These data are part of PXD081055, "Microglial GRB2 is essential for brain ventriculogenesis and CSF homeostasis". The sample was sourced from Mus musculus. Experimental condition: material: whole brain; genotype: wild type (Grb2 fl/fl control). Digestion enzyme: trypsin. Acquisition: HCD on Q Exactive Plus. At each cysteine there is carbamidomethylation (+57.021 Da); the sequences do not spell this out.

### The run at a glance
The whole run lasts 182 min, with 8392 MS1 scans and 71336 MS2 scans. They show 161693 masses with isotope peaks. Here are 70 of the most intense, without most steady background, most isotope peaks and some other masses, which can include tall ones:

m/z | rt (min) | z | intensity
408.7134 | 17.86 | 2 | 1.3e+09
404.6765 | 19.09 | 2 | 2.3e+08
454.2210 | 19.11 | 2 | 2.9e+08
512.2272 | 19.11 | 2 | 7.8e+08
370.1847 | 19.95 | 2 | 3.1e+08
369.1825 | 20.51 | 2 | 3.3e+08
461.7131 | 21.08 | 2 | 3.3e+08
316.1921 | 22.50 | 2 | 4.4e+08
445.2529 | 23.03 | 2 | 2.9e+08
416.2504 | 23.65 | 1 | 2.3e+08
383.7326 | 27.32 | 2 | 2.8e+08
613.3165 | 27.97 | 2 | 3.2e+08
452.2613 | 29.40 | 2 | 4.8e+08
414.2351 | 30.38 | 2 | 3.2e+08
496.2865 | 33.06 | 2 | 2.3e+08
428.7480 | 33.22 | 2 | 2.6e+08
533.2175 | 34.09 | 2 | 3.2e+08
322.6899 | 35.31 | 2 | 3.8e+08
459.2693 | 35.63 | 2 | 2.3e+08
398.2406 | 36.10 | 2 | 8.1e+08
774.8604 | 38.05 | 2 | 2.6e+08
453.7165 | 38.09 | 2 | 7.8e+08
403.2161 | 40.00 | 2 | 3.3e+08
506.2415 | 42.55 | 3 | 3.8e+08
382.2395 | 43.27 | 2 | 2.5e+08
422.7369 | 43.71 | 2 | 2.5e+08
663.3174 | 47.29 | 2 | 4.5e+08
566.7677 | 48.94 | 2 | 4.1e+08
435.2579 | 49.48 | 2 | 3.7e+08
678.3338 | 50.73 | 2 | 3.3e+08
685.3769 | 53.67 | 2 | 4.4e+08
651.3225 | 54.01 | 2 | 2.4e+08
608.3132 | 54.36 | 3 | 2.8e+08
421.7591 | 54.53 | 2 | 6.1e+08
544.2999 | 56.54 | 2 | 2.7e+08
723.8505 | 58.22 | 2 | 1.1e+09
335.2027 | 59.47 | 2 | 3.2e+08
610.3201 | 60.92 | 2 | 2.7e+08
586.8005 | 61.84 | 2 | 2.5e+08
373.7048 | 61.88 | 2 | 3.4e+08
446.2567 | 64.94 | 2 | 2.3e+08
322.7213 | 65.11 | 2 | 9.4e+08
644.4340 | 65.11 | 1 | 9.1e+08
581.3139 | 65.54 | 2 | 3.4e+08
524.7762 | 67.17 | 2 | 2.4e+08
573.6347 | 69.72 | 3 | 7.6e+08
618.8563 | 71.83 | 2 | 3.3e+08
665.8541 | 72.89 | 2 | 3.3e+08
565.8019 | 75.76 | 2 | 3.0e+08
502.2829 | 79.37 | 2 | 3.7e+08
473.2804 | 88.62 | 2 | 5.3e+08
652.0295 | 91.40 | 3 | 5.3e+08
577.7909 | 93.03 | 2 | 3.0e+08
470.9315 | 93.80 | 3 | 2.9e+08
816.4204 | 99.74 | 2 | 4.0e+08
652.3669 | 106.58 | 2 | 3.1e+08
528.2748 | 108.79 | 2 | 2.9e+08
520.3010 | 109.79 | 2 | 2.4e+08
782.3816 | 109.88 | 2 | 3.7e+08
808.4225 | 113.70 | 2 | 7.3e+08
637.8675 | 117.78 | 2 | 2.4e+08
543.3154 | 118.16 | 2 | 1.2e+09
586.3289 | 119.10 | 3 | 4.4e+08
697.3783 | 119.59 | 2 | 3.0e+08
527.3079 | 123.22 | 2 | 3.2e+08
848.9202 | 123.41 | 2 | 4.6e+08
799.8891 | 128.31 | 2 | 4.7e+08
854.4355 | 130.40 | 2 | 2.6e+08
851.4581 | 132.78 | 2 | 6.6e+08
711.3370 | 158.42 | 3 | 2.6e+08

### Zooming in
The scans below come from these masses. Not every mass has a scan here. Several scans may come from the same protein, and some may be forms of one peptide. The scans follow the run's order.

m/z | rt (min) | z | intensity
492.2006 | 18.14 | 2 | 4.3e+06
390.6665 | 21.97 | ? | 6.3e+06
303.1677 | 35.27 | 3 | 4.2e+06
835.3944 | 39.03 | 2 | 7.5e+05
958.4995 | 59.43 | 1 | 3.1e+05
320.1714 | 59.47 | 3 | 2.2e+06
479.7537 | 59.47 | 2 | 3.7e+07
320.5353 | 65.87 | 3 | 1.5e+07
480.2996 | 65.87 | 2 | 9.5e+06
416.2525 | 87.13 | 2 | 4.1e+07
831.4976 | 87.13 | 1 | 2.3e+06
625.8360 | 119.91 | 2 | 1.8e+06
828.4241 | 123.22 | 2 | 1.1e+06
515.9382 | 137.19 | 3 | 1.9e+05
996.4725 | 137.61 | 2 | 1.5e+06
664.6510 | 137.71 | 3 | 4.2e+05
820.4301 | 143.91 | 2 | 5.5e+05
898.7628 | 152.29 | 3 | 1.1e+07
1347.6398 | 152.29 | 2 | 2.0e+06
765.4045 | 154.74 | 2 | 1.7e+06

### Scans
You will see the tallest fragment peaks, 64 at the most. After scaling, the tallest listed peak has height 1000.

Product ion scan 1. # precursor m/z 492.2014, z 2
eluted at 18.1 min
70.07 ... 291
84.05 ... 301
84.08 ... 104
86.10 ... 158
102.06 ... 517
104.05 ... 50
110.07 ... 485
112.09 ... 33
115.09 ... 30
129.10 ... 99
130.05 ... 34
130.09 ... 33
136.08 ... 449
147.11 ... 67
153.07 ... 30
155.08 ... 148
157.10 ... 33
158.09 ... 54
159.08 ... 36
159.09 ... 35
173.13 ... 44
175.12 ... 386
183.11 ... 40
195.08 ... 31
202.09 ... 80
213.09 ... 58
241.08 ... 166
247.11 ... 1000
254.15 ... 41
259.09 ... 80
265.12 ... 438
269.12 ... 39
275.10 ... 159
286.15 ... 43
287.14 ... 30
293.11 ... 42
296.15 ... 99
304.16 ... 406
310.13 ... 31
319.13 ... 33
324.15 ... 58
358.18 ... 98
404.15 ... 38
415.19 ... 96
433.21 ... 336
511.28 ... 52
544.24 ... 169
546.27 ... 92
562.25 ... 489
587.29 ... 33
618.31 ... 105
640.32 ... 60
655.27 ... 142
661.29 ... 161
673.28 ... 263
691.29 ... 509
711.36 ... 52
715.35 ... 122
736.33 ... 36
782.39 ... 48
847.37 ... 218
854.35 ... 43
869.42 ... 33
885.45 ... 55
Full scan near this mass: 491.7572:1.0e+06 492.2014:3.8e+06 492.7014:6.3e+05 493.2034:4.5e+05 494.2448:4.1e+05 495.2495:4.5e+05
Top hit: EYEEEER (very strong)
Protein: Hsp90 co-chaperone Cdc37 (Cdc37, Q61081)
Assignments: 84.05 (Imm-E-H2O) | 102.06 (a1) | 112.09 (Imm-R-NH3) | 136.08 (Imm-Y) | 158.09 (y1-NH3) | 175.12 (y1) | 241.08 (internal EE-H2O) | 259.09 (internal EE) | 265.12 (a2) | 275.10 (b2-H2O) | 286.15 (y2-H2O) | 287.14 (y2-NH3) | 293.11 (b2) | 304.16 (y2) | 404.15 (b3-H2O) | 415.19 (y3-H2O) | 433.21 (y3) | 544.24 (y4-H2O) | 562.25 (y4) | 673.28 (y5-H2O) | 691.29 (y5) | 854.35 (y6)

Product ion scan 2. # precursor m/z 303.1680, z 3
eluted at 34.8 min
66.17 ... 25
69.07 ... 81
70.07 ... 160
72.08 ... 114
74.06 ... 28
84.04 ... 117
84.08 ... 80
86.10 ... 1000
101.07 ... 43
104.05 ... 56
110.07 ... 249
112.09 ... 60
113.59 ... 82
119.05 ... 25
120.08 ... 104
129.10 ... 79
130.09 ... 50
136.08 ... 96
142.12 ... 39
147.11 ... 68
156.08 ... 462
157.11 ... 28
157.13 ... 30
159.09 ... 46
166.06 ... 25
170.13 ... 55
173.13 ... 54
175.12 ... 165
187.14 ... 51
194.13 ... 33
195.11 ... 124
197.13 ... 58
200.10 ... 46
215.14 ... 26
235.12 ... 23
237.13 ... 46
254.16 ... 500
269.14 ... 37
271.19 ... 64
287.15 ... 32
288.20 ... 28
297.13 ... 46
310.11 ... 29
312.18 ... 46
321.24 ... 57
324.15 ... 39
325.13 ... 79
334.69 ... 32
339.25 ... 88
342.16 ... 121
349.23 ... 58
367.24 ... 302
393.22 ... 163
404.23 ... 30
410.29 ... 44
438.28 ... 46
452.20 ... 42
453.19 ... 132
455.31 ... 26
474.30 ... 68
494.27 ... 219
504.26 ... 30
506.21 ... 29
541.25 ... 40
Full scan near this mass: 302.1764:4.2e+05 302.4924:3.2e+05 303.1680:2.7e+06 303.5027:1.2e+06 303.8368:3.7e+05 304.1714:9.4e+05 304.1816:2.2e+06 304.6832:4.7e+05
Top hit: RPIAQWH (very strong)
Protein: Synaptotagmin-1 (Syt1, P46096) (or a close relative)
Assignments: 70.07 (Imm-P) | 84.04 (Imm-Q-NH3) | 86.10 (Imm-L/I) | 101.07 (Imm-Q) | 110.07 (Imm-H) | 112.09 (Imm-R-NH3) | 156.08 (y1) | 159.09 (Imm-W) | 175.12 (b3-H2O 2+) | 200.10 (internal AQ) | 237.13 (b2-NH3) | 254.16 (b2) | 324.15 (y2-H2O) | 339.25 (a3) | 342.16 (y2) | 349.23 (b3-H2O) | 367.24 (b3) | 410.29 (a4) | 438.28 (b4) | 452.20 (y3-H2O) | 453.19 (y3-NH3) | 541.25 (y4)

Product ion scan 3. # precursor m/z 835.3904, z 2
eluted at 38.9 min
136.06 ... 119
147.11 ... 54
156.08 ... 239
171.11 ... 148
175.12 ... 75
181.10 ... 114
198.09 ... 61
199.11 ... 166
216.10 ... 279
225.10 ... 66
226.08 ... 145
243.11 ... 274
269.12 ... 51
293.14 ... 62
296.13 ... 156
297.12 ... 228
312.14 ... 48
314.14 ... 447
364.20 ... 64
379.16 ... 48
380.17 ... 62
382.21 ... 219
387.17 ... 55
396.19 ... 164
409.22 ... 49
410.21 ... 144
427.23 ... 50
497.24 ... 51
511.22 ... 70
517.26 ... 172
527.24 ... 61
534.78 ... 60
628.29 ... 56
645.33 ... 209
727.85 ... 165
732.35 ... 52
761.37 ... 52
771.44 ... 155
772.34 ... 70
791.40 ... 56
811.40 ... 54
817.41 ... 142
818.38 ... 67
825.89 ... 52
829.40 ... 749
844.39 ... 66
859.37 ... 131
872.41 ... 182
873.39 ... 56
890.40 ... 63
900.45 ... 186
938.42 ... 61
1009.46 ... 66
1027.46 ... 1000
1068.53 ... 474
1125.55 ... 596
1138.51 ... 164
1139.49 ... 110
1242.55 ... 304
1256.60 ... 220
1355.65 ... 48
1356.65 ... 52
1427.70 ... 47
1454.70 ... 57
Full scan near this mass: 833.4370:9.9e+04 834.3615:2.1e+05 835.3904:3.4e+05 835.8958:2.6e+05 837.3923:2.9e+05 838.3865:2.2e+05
Top hit: TNPTMGPAAPSQGPTDK (strong)
Protein: SLIT-ROBO Rho GTPase-activating protein 1 (Srgap1, Q91Z69)
Assignments: 147.11 (y1) | 198.09 (b2-H2O) | 216.10 (b2) | 387.17 (internal PTMG) | 396.19 (b4-H2O) | 517.26 (y5) | 527.24 (b5-H2O) | 534.78 (y11 2+) | 628.29 (y6-NH3) | 645.33 (y6) | 727.85 (y15 2+) | 732.35 (y7) | 811.40 (y8-H2O) | 829.40 (y8) | 900.45 (y9) | 938.42 (b10) | 1068.53 (y11) | 1125.55 (y12) | 1256.60 (y13) | 1454.70 (y15)

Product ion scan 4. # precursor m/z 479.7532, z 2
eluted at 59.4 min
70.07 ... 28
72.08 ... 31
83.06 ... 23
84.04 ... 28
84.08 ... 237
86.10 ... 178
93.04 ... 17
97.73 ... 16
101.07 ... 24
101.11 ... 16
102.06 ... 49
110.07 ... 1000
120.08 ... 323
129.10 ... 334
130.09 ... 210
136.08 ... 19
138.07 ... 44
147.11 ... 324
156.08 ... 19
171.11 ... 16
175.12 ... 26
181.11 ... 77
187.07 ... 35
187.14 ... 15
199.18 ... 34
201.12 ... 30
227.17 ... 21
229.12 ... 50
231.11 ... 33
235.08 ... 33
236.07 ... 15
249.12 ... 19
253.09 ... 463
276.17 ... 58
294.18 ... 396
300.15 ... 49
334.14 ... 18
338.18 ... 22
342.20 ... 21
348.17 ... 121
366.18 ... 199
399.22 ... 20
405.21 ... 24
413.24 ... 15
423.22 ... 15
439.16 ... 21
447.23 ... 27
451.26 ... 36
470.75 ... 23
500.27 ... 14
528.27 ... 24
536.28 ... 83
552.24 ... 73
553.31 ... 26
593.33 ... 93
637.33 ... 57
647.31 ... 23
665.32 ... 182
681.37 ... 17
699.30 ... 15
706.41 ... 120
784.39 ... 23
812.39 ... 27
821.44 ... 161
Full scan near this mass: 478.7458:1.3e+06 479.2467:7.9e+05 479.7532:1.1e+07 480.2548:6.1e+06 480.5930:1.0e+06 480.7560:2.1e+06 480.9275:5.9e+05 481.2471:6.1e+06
Top hit: HDIIGEFK (very strong)
Protein: Synaptotagmin-1 (Syt1, P46096)
Assignments: 84.04 (Imm-E-H2O) | 84.08 (Imm-K-NH3) | 86.10 (Imm-L/I) | 101.11 (Imm-K) | 102.06 (Imm-E) | 110.07 (Imm-H) | 120.08 (Imm-F) | 129.10 (y1-H2O) | 130.09 (y1-NH3) | 147.11 (y1) | 171.11 (internal IG) | 187.07 (internal GE) | 199.18 (internal II-CO) | 201.12 (internal DI-CO) | 227.17 (internal II) | 229.12 (internal DI) | 235.08 (b2-H2O) | 253.09 (b2) | 276.17 (y2-H2O) | 294.18 (y2) | 300.15 (internal IGE) | 334.14 (internal GEF) | 338.18 (a3) | 342.20 (internal DII) | 348.17 (b3-H2O) | 366.18 (b3) | 399.22 (internal DIIG) | 405.21 (y3-H2O) | 413.24 (internal IIGE) | 423.22 (y3) | 470.75 (p-H2O 2+) | 536.28 (b5) | 593.33 (y5) | 637.33 (a6) | 647.31 (b6-H2O) | 665.32 (b6) | 706.41 (y6) | 784.39 (a7) | 812.39 (b7) | 821.44 (y7)

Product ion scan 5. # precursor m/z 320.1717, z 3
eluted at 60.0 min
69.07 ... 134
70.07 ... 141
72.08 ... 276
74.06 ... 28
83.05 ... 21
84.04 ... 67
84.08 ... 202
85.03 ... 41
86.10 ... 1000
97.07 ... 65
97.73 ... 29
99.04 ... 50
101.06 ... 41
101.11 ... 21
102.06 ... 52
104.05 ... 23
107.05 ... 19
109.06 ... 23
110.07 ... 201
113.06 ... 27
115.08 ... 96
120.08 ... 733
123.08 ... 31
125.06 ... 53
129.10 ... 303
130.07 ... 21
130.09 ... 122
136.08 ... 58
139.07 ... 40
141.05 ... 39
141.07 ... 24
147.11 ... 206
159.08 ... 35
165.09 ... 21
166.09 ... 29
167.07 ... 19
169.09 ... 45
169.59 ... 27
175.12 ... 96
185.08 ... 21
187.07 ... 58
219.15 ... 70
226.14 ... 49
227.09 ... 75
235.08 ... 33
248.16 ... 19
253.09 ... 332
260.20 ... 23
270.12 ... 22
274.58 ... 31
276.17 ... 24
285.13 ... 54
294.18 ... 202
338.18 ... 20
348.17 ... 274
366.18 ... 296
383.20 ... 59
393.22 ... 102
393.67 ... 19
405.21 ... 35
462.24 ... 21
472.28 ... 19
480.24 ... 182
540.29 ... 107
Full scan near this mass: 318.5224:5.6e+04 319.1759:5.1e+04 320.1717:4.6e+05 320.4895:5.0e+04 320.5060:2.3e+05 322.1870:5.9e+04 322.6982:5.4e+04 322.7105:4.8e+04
The same neutral mass as scan 4, at another charge. Recurring here: that scan's b2, b3, y1 and y2.
Top hit: HDIIGEFK (very strong)
Protein: Synaptotagmin-1 (Syt1, P46096)
Assignments: 74.06 (y1 2+) | 84.04 (Imm-E-H2O) | 84.08 (Imm-K-NH3) | 86.10 (Imm-L/I) | 101.11 (Imm-K) | 102.06 (Imm-E) | 110.07 (Imm-H) | 120.08 (Imm-F) | 129.10 (y1-H2O) | 130.09 (y1-NH3) | 147.11 (y1) | 159.08 (internal GE-CO) | 187.07 (internal GE) | 235.08 (b2-H2O) | 253.09 (b2) | 276.17 (y2-H2O) | 294.18 (y2) | 338.18 (a3) | 348.17 (b3-H2O) | 366.18 (b3) | 405.21 (y3-H2O) | 462.24 (y4-H2O) | 480.24 (y4)

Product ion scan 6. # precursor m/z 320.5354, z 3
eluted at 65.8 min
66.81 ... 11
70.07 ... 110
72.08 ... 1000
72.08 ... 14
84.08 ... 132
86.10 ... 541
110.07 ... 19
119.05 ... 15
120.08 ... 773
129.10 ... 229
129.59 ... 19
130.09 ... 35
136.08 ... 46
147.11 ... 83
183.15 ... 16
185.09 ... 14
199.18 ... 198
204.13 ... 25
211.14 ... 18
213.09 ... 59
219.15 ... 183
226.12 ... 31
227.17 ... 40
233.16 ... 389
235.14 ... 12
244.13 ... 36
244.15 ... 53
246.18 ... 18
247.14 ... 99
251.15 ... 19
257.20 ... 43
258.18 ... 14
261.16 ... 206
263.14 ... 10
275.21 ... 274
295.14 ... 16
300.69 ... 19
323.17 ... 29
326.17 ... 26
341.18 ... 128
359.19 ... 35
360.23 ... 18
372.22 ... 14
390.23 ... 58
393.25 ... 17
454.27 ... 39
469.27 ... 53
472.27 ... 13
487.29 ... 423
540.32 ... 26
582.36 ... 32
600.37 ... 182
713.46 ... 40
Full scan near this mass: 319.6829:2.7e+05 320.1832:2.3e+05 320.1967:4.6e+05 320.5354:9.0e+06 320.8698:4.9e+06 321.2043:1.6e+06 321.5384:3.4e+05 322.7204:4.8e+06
Top hit: VFLLPDKK (very strong)
Protein: Synaptotagmin-1 (Syt1, P46096) (or a close relative)
Assignments: 70.07 (Imm-P) | 72.08 (Imm-V) | 84.08 (Imm-K-NH3) | 86.10 (Imm-L/I) | 120.08 (Imm-F) | 129.10 (y1-H2O) | 129.59 (y2-NH3 2+) | 130.09 (y1-NH3) | 147.11 (y1) | 183.15 (internal LP-CO) | 185.09 (internal PD-CO) | 199.18 (internal LL-CO) | 211.14 (internal LP) | 213.09 (internal PD) | 219.15 (a2) | 227.17 (internal LL) | 233.16 (internal FL-CO) | 235.14 (y4-H2O 2+) | 244.13 (internal DK) | 244.15 (y4 2+) | 247.14 (b2) | 257.20 (y2-H2O) | 258.18 (y2-NH3) | 261.16 (internal FL) | 275.21 (y2) | 300.69 (y5 2+) | 326.17 (internal LPD) | 341.18 (internal PDK) | 360.23 (b3) | 372.22 (y3-H2O) | 390.23 (y3) | 454.27 (internal LPDK) | 469.27 (y4-H2O) | 487.29 (y4) | 582.36 (y5-H2O) | 600.37 (y5) | 713.46 (y6)

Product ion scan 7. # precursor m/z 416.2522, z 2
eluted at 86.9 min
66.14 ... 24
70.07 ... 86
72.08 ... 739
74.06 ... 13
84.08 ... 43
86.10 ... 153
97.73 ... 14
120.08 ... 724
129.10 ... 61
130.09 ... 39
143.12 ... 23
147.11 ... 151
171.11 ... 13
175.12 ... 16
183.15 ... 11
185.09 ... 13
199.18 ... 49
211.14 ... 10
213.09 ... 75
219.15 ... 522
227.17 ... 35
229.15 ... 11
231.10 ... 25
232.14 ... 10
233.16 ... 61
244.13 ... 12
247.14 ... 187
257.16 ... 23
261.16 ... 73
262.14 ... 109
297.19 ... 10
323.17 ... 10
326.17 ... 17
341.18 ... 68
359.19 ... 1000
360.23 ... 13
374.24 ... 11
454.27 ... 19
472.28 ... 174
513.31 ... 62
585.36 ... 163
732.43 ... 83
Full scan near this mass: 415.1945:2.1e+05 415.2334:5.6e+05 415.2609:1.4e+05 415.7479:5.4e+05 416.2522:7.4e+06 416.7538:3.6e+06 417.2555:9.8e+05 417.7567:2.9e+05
Against scan 6, this peptide measures about 128.09 Da lighter. Recurring here: that scan's b2, b3 and y1. Shifted by that mass: that scan's y3 to 262.14 (y2 here), y4 to 359.19 (y3 here), y5 to 472.28 (y4 here), y6 to 585.36 (y5 here).
Top hit: VFLLPDK (very strong)
Protein: Synaptotagmin-1 (Syt1, P46096) (or a close relative)
Assignments: 70.07 (Imm-P) | 72.08 (Imm-V) | 84.08 (Imm-K-NH3) | 86.10 (Imm-L/I) | 120.08 (Imm-F) | 129.10 (y1-H2O) | 130.09 (y1-NH3) | 147.11 (y1) | 183.15 (internal LP-CO) | 185.09 (internal PD-CO) | 199.18 (internal LL-CO) | 211.14 (internal LP) | 213.09 (internal PD) | 219.15 (a2) | 227.17 (internal LL) | 233.16 (internal FL-CO) | 244.13 (y2-H2O) | 247.14 (b2) | 261.16 (internal FL) | 262.14 (y2) | 326.17 (internal LPD) | 341.18 (y3-H2O) | 359.19 (y3) | 360.23 (b3) | 374.24 (internal FLL) | 454.27 (y4-H2O) | 472.28 (y4) | 585.36 (y5) | 732.43 (y6)

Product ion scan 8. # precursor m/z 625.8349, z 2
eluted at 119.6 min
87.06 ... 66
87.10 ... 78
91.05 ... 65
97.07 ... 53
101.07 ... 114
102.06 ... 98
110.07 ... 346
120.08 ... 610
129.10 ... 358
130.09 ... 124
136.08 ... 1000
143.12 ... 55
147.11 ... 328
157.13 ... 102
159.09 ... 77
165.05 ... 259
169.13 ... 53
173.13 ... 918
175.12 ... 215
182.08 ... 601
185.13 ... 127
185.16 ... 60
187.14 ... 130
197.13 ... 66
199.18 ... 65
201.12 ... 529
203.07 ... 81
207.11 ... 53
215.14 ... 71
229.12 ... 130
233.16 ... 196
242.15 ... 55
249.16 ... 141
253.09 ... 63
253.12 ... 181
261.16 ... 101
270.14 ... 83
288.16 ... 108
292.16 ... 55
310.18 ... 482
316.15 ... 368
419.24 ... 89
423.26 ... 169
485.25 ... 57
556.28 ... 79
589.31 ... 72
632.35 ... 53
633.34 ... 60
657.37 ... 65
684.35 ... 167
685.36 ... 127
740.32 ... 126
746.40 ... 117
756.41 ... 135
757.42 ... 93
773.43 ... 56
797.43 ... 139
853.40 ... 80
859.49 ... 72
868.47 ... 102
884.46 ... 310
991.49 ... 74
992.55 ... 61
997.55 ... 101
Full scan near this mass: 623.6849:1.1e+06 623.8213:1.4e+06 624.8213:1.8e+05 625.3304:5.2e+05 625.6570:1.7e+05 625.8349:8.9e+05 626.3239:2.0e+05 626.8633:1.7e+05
Top hit: DIYLNNVIMR (moderate)
Protein: SLIT-ROBO Rho GTPase-activating protein 1 (Srgap1, Q91Z69), if the peptide is right
Assignments: 87.06 (Imm-N) | 136.08 (Imm-Y) | 175.12 (y1) | 201.12 (a2) | 229.12 (b2) | 419.24 (y3) | 632.35 (y5) | 746.40 (y6) | 859.49 (y7)

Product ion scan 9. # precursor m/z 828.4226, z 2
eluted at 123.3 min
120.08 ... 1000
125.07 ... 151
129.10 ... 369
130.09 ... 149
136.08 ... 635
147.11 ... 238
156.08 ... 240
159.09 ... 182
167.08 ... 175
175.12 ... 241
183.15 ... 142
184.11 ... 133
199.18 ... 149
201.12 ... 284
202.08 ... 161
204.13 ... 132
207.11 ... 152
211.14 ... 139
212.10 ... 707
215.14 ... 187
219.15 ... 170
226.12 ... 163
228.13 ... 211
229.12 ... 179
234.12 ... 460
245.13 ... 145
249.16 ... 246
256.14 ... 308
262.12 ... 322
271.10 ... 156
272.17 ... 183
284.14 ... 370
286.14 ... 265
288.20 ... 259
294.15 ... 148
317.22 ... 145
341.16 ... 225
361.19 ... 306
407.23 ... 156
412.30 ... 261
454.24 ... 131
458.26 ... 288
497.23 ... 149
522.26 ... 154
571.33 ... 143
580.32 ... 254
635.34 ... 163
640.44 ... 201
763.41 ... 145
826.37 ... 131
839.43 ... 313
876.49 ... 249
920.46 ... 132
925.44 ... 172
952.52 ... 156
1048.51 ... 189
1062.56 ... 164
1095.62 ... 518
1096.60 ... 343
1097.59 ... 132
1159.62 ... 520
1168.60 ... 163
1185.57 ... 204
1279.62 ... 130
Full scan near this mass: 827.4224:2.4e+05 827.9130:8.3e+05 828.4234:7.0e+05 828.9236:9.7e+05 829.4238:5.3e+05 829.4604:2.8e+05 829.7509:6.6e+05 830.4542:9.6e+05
Top hit: IGDPNPWLQIDLM[Oxidation]K (strong)
Protein: Contactin-associated protein 1 (Cntnap1, O54991)
Assignments: 129.10 (y1-H2O) | 130.09 (y1-NH3) | 147.11 (y1) | 159.09 (Imm-W) | 286.14 (b3) | 294.15 (y2) | 407.23 (y3) | 458.26 (y4-CH4SO) | 497.23 (b5) | 522.26 (y4) | 580.32 (y9 2+) | 635.34 (y5) | 876.49 (y7) | 1062.56 (y8) | 1095.62 (y9-CH4SO) | 1159.62 (y9)

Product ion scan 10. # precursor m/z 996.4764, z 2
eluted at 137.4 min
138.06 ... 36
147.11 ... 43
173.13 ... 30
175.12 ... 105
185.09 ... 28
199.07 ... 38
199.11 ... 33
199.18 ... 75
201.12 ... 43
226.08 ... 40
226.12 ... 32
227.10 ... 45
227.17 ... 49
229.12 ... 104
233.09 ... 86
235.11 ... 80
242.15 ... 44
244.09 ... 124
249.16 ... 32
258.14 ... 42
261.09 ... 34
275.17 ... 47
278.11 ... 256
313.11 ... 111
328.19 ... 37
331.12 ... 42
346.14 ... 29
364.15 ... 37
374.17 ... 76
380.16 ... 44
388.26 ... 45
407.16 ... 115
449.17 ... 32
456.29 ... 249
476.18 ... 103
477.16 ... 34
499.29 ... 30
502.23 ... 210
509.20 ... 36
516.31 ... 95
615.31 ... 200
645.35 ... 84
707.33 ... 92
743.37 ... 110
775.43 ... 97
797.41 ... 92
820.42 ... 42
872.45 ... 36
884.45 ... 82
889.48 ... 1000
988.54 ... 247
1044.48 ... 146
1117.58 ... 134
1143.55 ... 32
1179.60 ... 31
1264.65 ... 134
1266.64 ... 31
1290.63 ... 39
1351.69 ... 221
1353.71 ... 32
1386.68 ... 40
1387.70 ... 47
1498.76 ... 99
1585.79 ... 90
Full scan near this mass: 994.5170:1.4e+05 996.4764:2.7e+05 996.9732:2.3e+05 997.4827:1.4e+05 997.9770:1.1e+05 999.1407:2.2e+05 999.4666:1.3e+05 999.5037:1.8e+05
Top hit: YNESFSFEVPFEQIQK (very strong)
Protein: Synaptotagmin-1 (Syt1, P46096)
Assignments: 147.11 (y1) | 201.12 (internal EV-CO) | 226.08 (internal NE-H2O) | 229.12 (internal EV) | 235.11 (internal SF) | 242.15 (internal QI) | 244.09 (internal NE) | 258.14 (y2-NH3) | 261.09 (b2-NH3) | 275.17 (y2) | 278.11 (b2) | 313.11 (internal NES-H2O) | 331.12 (internal NES) | 346.14 (internal ESF-H2O) | 364.15 (internal ESF) | 374.17 (internal PFE) | 388.26 (y3) | 407.16 (b3) | 476.18 (b4-H2O) | 477.16 (b4-NH3) | 499.29 (y4-NH3) | 502.23 (internal PFEQ) | 516.31 (y4) | 615.31 (internal PFEQI) | 645.35 (y5) | 743.37 (internal PFEQIQ) | 872.45 (y7-NH3) | 889.48 (y7) | 988.54 (y8) | 1117.58 (y9) | 1264.65 (y10) | 1351.69 (y11) | 1498.76 (y12) | 1585.79 (y13)

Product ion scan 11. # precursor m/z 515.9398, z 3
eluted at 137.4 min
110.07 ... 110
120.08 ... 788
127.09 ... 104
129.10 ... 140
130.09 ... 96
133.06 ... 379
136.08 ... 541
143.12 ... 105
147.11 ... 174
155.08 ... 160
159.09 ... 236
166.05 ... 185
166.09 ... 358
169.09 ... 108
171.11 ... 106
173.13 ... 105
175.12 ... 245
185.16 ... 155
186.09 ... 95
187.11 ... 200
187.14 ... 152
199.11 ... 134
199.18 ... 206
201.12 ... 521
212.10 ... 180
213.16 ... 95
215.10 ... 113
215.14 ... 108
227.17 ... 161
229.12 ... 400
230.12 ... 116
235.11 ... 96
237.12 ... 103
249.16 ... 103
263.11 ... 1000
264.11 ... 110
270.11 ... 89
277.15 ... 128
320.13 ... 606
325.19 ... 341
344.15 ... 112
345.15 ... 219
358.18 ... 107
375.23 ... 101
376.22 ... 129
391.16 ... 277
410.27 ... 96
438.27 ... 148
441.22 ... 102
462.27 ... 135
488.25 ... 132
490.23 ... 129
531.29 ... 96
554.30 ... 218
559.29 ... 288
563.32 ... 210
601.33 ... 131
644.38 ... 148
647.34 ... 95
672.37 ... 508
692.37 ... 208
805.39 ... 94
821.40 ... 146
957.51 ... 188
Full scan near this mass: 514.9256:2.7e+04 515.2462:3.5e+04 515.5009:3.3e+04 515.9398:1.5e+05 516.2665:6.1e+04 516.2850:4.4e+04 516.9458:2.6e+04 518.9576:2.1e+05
Top hit: IPNIYAIGDVVAGPM[Oxidation] (very strong)
Protein: Dihydrolipoyl dehydrogenase, mitochondrial (Dld, O08749)
Assignments: 136.08 (Imm-Y) | 166.05 (y1) | 199.11 (y2-CH4SO) | 263.11 (y2) | 320.13 (y3) | 325.19 (b3) | 391.16 (y4) | 410.27 (a4) | 438.27 (b4) | 488.25 (internal PNIY) | 490.23 (y5) | 559.29 (internal PNIYA) | 601.33 (b5) | 644.38 (a6) | 672.37 (b6) | 957.51 (b9)

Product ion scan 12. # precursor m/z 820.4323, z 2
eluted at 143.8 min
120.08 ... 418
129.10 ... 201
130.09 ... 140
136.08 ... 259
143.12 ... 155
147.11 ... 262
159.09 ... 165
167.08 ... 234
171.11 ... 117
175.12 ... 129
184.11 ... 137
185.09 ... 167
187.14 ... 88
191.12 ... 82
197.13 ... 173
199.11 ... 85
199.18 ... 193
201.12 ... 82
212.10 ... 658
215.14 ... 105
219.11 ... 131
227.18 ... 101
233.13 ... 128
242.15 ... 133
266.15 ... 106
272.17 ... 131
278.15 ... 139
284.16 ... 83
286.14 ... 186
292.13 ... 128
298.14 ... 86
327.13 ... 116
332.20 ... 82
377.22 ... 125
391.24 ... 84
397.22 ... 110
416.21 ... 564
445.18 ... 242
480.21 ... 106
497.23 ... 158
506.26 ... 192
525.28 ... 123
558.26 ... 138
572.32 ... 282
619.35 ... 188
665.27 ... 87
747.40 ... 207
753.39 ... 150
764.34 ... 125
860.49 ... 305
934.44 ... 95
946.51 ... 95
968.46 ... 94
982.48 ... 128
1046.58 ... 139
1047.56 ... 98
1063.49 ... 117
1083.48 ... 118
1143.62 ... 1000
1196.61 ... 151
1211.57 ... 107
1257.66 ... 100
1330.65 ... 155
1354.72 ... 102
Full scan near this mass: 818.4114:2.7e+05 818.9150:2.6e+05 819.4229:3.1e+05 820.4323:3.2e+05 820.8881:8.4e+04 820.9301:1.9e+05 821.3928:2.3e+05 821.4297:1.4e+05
Compared with scan 9, this peptide measures about 15.98 Da lighter. Shared peaks include that scan's b3, b5 and y1. Shifted by that mass, divided by the ion's charge: scan 9's y5 to 619.35, y7 to 860.49, y8 to 1046.58, y9 to 1143.62, y9 2+ to 572.32.
Top hit: IGDPNPWLQIDLMK (very strong)
Protein: Contactin-associated protein 1 (Cntnap1, O54991)
Assignments: 129.10 (y1-H2O) | 130.09 (y1-NH3) | 143.12 (a2) | 147.11 (y1) | 159.09 (Imm-W) | 171.11 (b2) | 278.15 (y2) | 286.14 (b3) | 327.13 (internal DPN) | 391.24 (y3) | 397.22 (internal PWL) | 480.21 (b5-NH3) | 497.23 (b5) | 506.26 (y4) | 525.28 (internal PWLQ) | 572.32 (y9 2+) | 619.35 (y5) | 747.40 (y6) | 753.39 (internal PWLQID) | 860.49 (y7) | 1046.58 (y8) | 1143.62 (y9) | 1257.66 (y10) | 1354.72 (y11)

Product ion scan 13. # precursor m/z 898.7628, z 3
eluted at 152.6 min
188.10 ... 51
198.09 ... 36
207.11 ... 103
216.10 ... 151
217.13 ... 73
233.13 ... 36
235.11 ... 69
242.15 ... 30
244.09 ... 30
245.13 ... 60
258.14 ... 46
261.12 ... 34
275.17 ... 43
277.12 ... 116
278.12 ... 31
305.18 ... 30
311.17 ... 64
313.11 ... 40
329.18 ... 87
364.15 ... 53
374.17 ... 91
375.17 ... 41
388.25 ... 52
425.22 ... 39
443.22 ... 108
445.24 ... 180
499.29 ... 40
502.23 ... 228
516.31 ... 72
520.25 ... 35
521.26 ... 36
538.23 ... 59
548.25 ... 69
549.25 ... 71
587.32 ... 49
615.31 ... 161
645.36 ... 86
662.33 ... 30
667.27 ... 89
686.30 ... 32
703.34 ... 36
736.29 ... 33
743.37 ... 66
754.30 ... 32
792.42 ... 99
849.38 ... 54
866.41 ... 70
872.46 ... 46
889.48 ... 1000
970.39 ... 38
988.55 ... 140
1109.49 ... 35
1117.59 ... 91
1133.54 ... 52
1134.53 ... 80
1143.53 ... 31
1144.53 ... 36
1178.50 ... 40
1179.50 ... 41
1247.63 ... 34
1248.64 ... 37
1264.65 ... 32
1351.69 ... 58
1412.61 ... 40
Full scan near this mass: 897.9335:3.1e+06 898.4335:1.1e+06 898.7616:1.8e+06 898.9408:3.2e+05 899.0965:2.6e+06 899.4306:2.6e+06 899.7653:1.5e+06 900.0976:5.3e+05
Against scan 10, the neutral mass is about 702.33 Da heavier. The peaks in common include that scan's y3, y4, y5, y7, y8, y9, y10 and y11. Moved by the same mass: that scan's b3 to 1109.49 (b9 here).
Top hit: NTLNPYYNESFSFEVPFEQIQK (very strong)
Protein: Synaptotagmin-1 (Syt1, P46096)
Assignments: 188.10 (a2) | 198.09 (b2-H2O) | 207.11 (internal SF-CO) | 216.10 (b2) | 217.13 (internal PF-CO) | 233.13 (internal PY-CO) | 235.11 (internal SF) | 242.15 (internal QI) | 244.09 (internal NE) | 245.13 (internal PF) | 258.14 (y2-NH3) | 261.12 (internal PY) | 275.17 (y2) | 277.12 (internal FE) | 311.17 (b3-H2O) | 329.18 (b3) | 364.15 (internal ESF) | 374.17 (internal PFE) | 375.17 (internal NPY) | 388.25 (y3) | 425.22 (b4-H2O) | 443.22 (b4) | 445.24 (y7 2+) | 499.29 (y4-NH3) | 502.23 (internal PFEQ) | 516.31 (y4) | 538.23 (internal NPYY) | 615.31 (internal PFEQI) | 645.36 (y5) | 667.27 (internal PYYNE) | 703.34 (b6) | 743.37 (internal PFEQIQ) | 754.30 (internal PYYNES) | 792.42 (y6) | 849.38 (b7-NH3) | 866.41 (b7) | 872.46 (y7-NH3) | 889.48 (y7) | 988.55 (y8) | 1109.49 (b9) | 1117.59 (y9) | 1178.50 (b10-H2O) | 1179.50 (b10-NH3) | 1247.63 (y10-NH3) | 1248.64 (y10-NH3 13C) | 1264.65 (y10) | 1351.69 (y11) | 1412.61 (b12-H2O)

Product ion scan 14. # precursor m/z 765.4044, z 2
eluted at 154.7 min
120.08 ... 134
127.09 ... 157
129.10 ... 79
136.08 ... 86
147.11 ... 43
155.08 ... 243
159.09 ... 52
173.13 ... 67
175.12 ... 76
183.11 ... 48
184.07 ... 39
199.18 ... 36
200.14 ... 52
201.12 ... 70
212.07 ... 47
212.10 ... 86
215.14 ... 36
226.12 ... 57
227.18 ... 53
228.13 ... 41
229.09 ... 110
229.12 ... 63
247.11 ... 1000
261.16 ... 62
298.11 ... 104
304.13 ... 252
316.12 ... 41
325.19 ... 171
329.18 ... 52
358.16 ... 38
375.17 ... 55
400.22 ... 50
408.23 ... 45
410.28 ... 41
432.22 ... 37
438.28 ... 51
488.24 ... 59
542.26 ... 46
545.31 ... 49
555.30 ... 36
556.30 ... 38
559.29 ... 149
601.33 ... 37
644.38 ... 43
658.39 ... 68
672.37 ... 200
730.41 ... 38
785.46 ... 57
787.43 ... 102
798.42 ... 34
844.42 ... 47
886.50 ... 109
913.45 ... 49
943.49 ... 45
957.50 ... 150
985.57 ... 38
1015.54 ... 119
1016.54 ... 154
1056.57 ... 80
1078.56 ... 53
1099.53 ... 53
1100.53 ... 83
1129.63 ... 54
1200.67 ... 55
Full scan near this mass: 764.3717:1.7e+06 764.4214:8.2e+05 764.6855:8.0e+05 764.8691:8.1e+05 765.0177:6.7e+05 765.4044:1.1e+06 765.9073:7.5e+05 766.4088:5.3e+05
Relative to scan 11, this peptide measures about 16.00 Da lighter. Recurring here: that scan's b3, b4, b5, b6 and b9. Moved by the same mass: scan 11's y3 to 304.13, y4 to 375.17.
Top hit: IPNIYAIGDVVAGPM (very strong)
Protein: Dihydrolipoyl dehydrogenase, mitochondrial (Dld, O08749)
Assignments: 136.08 (Imm-Y) | 226.12 (internal AGP) | 228.13 (internal VAG) | 247.11 (y2) | 304.13 (y3) | 325.19 (b3) | 375.17 (y4) | 410.28 (a4) | 438.28 (b4) | 559.29 (internal PNIYA) | 601.33 (b5) | 644.38 (a6) | 672.37 (b6) | 785.46 (b7) | 957.50 (b9) | 1056.57 (b10)

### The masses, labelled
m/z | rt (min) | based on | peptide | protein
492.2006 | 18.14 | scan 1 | EYEEEER | Cdc37
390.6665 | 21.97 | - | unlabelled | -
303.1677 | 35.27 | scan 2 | RPIAQWH | Syt1 (or a close relative)
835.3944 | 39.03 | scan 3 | TNPTMGPAAPSQGPTDK | Srgap1
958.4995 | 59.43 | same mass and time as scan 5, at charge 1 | HDIIGEFK | Syt1
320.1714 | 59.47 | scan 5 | HDIIGEFK | Syt1
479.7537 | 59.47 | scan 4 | HDIIGEFK | Syt1
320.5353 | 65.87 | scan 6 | VFLLPDKK | Syt1 (or a close relative)
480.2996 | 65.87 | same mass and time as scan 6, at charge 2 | VFLLPDKK | Syt1 (or a close relative)
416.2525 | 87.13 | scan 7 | VFLLPDK | Syt1 (or a close relative)
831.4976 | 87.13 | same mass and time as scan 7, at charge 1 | VFLLPDK | Syt1 (or a close relative)
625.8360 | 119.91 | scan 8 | DIYLNNVIMR (uncertain) | Srgap1, if the peptide is right
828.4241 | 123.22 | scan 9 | IGDPNPWLQIDLM[Oxidation]K | Cntnap1
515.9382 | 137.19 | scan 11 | IPNIYAIGDVVAGPM[Oxidation] | Dld
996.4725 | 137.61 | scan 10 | YNESFSFEVPFEQIQK | Syt1
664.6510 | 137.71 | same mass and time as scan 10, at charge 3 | YNESFSFEVPFEQIQK | Syt1
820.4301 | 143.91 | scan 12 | IGDPNPWLQIDLMK | Cntnap1
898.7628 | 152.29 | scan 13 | NTLNPYYNESFSFEVPFEQIQK | Syt1
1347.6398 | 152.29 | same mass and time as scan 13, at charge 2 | NTLNPYYNESFSFEVPFEQIQK | Syt1
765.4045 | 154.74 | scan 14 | IPNIYAIGDVVAGPM | Dld

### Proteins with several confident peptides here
- Scans 2, 4, 5, 6, 7, 10 and 13: 6 peptides of Synaptotagmin-1 (Syt1, P46096). These scans cover residues 183-190, 237-244, 333-354 and 399-405 of its 421 residues. 3 of the peptides could also come from a close relative.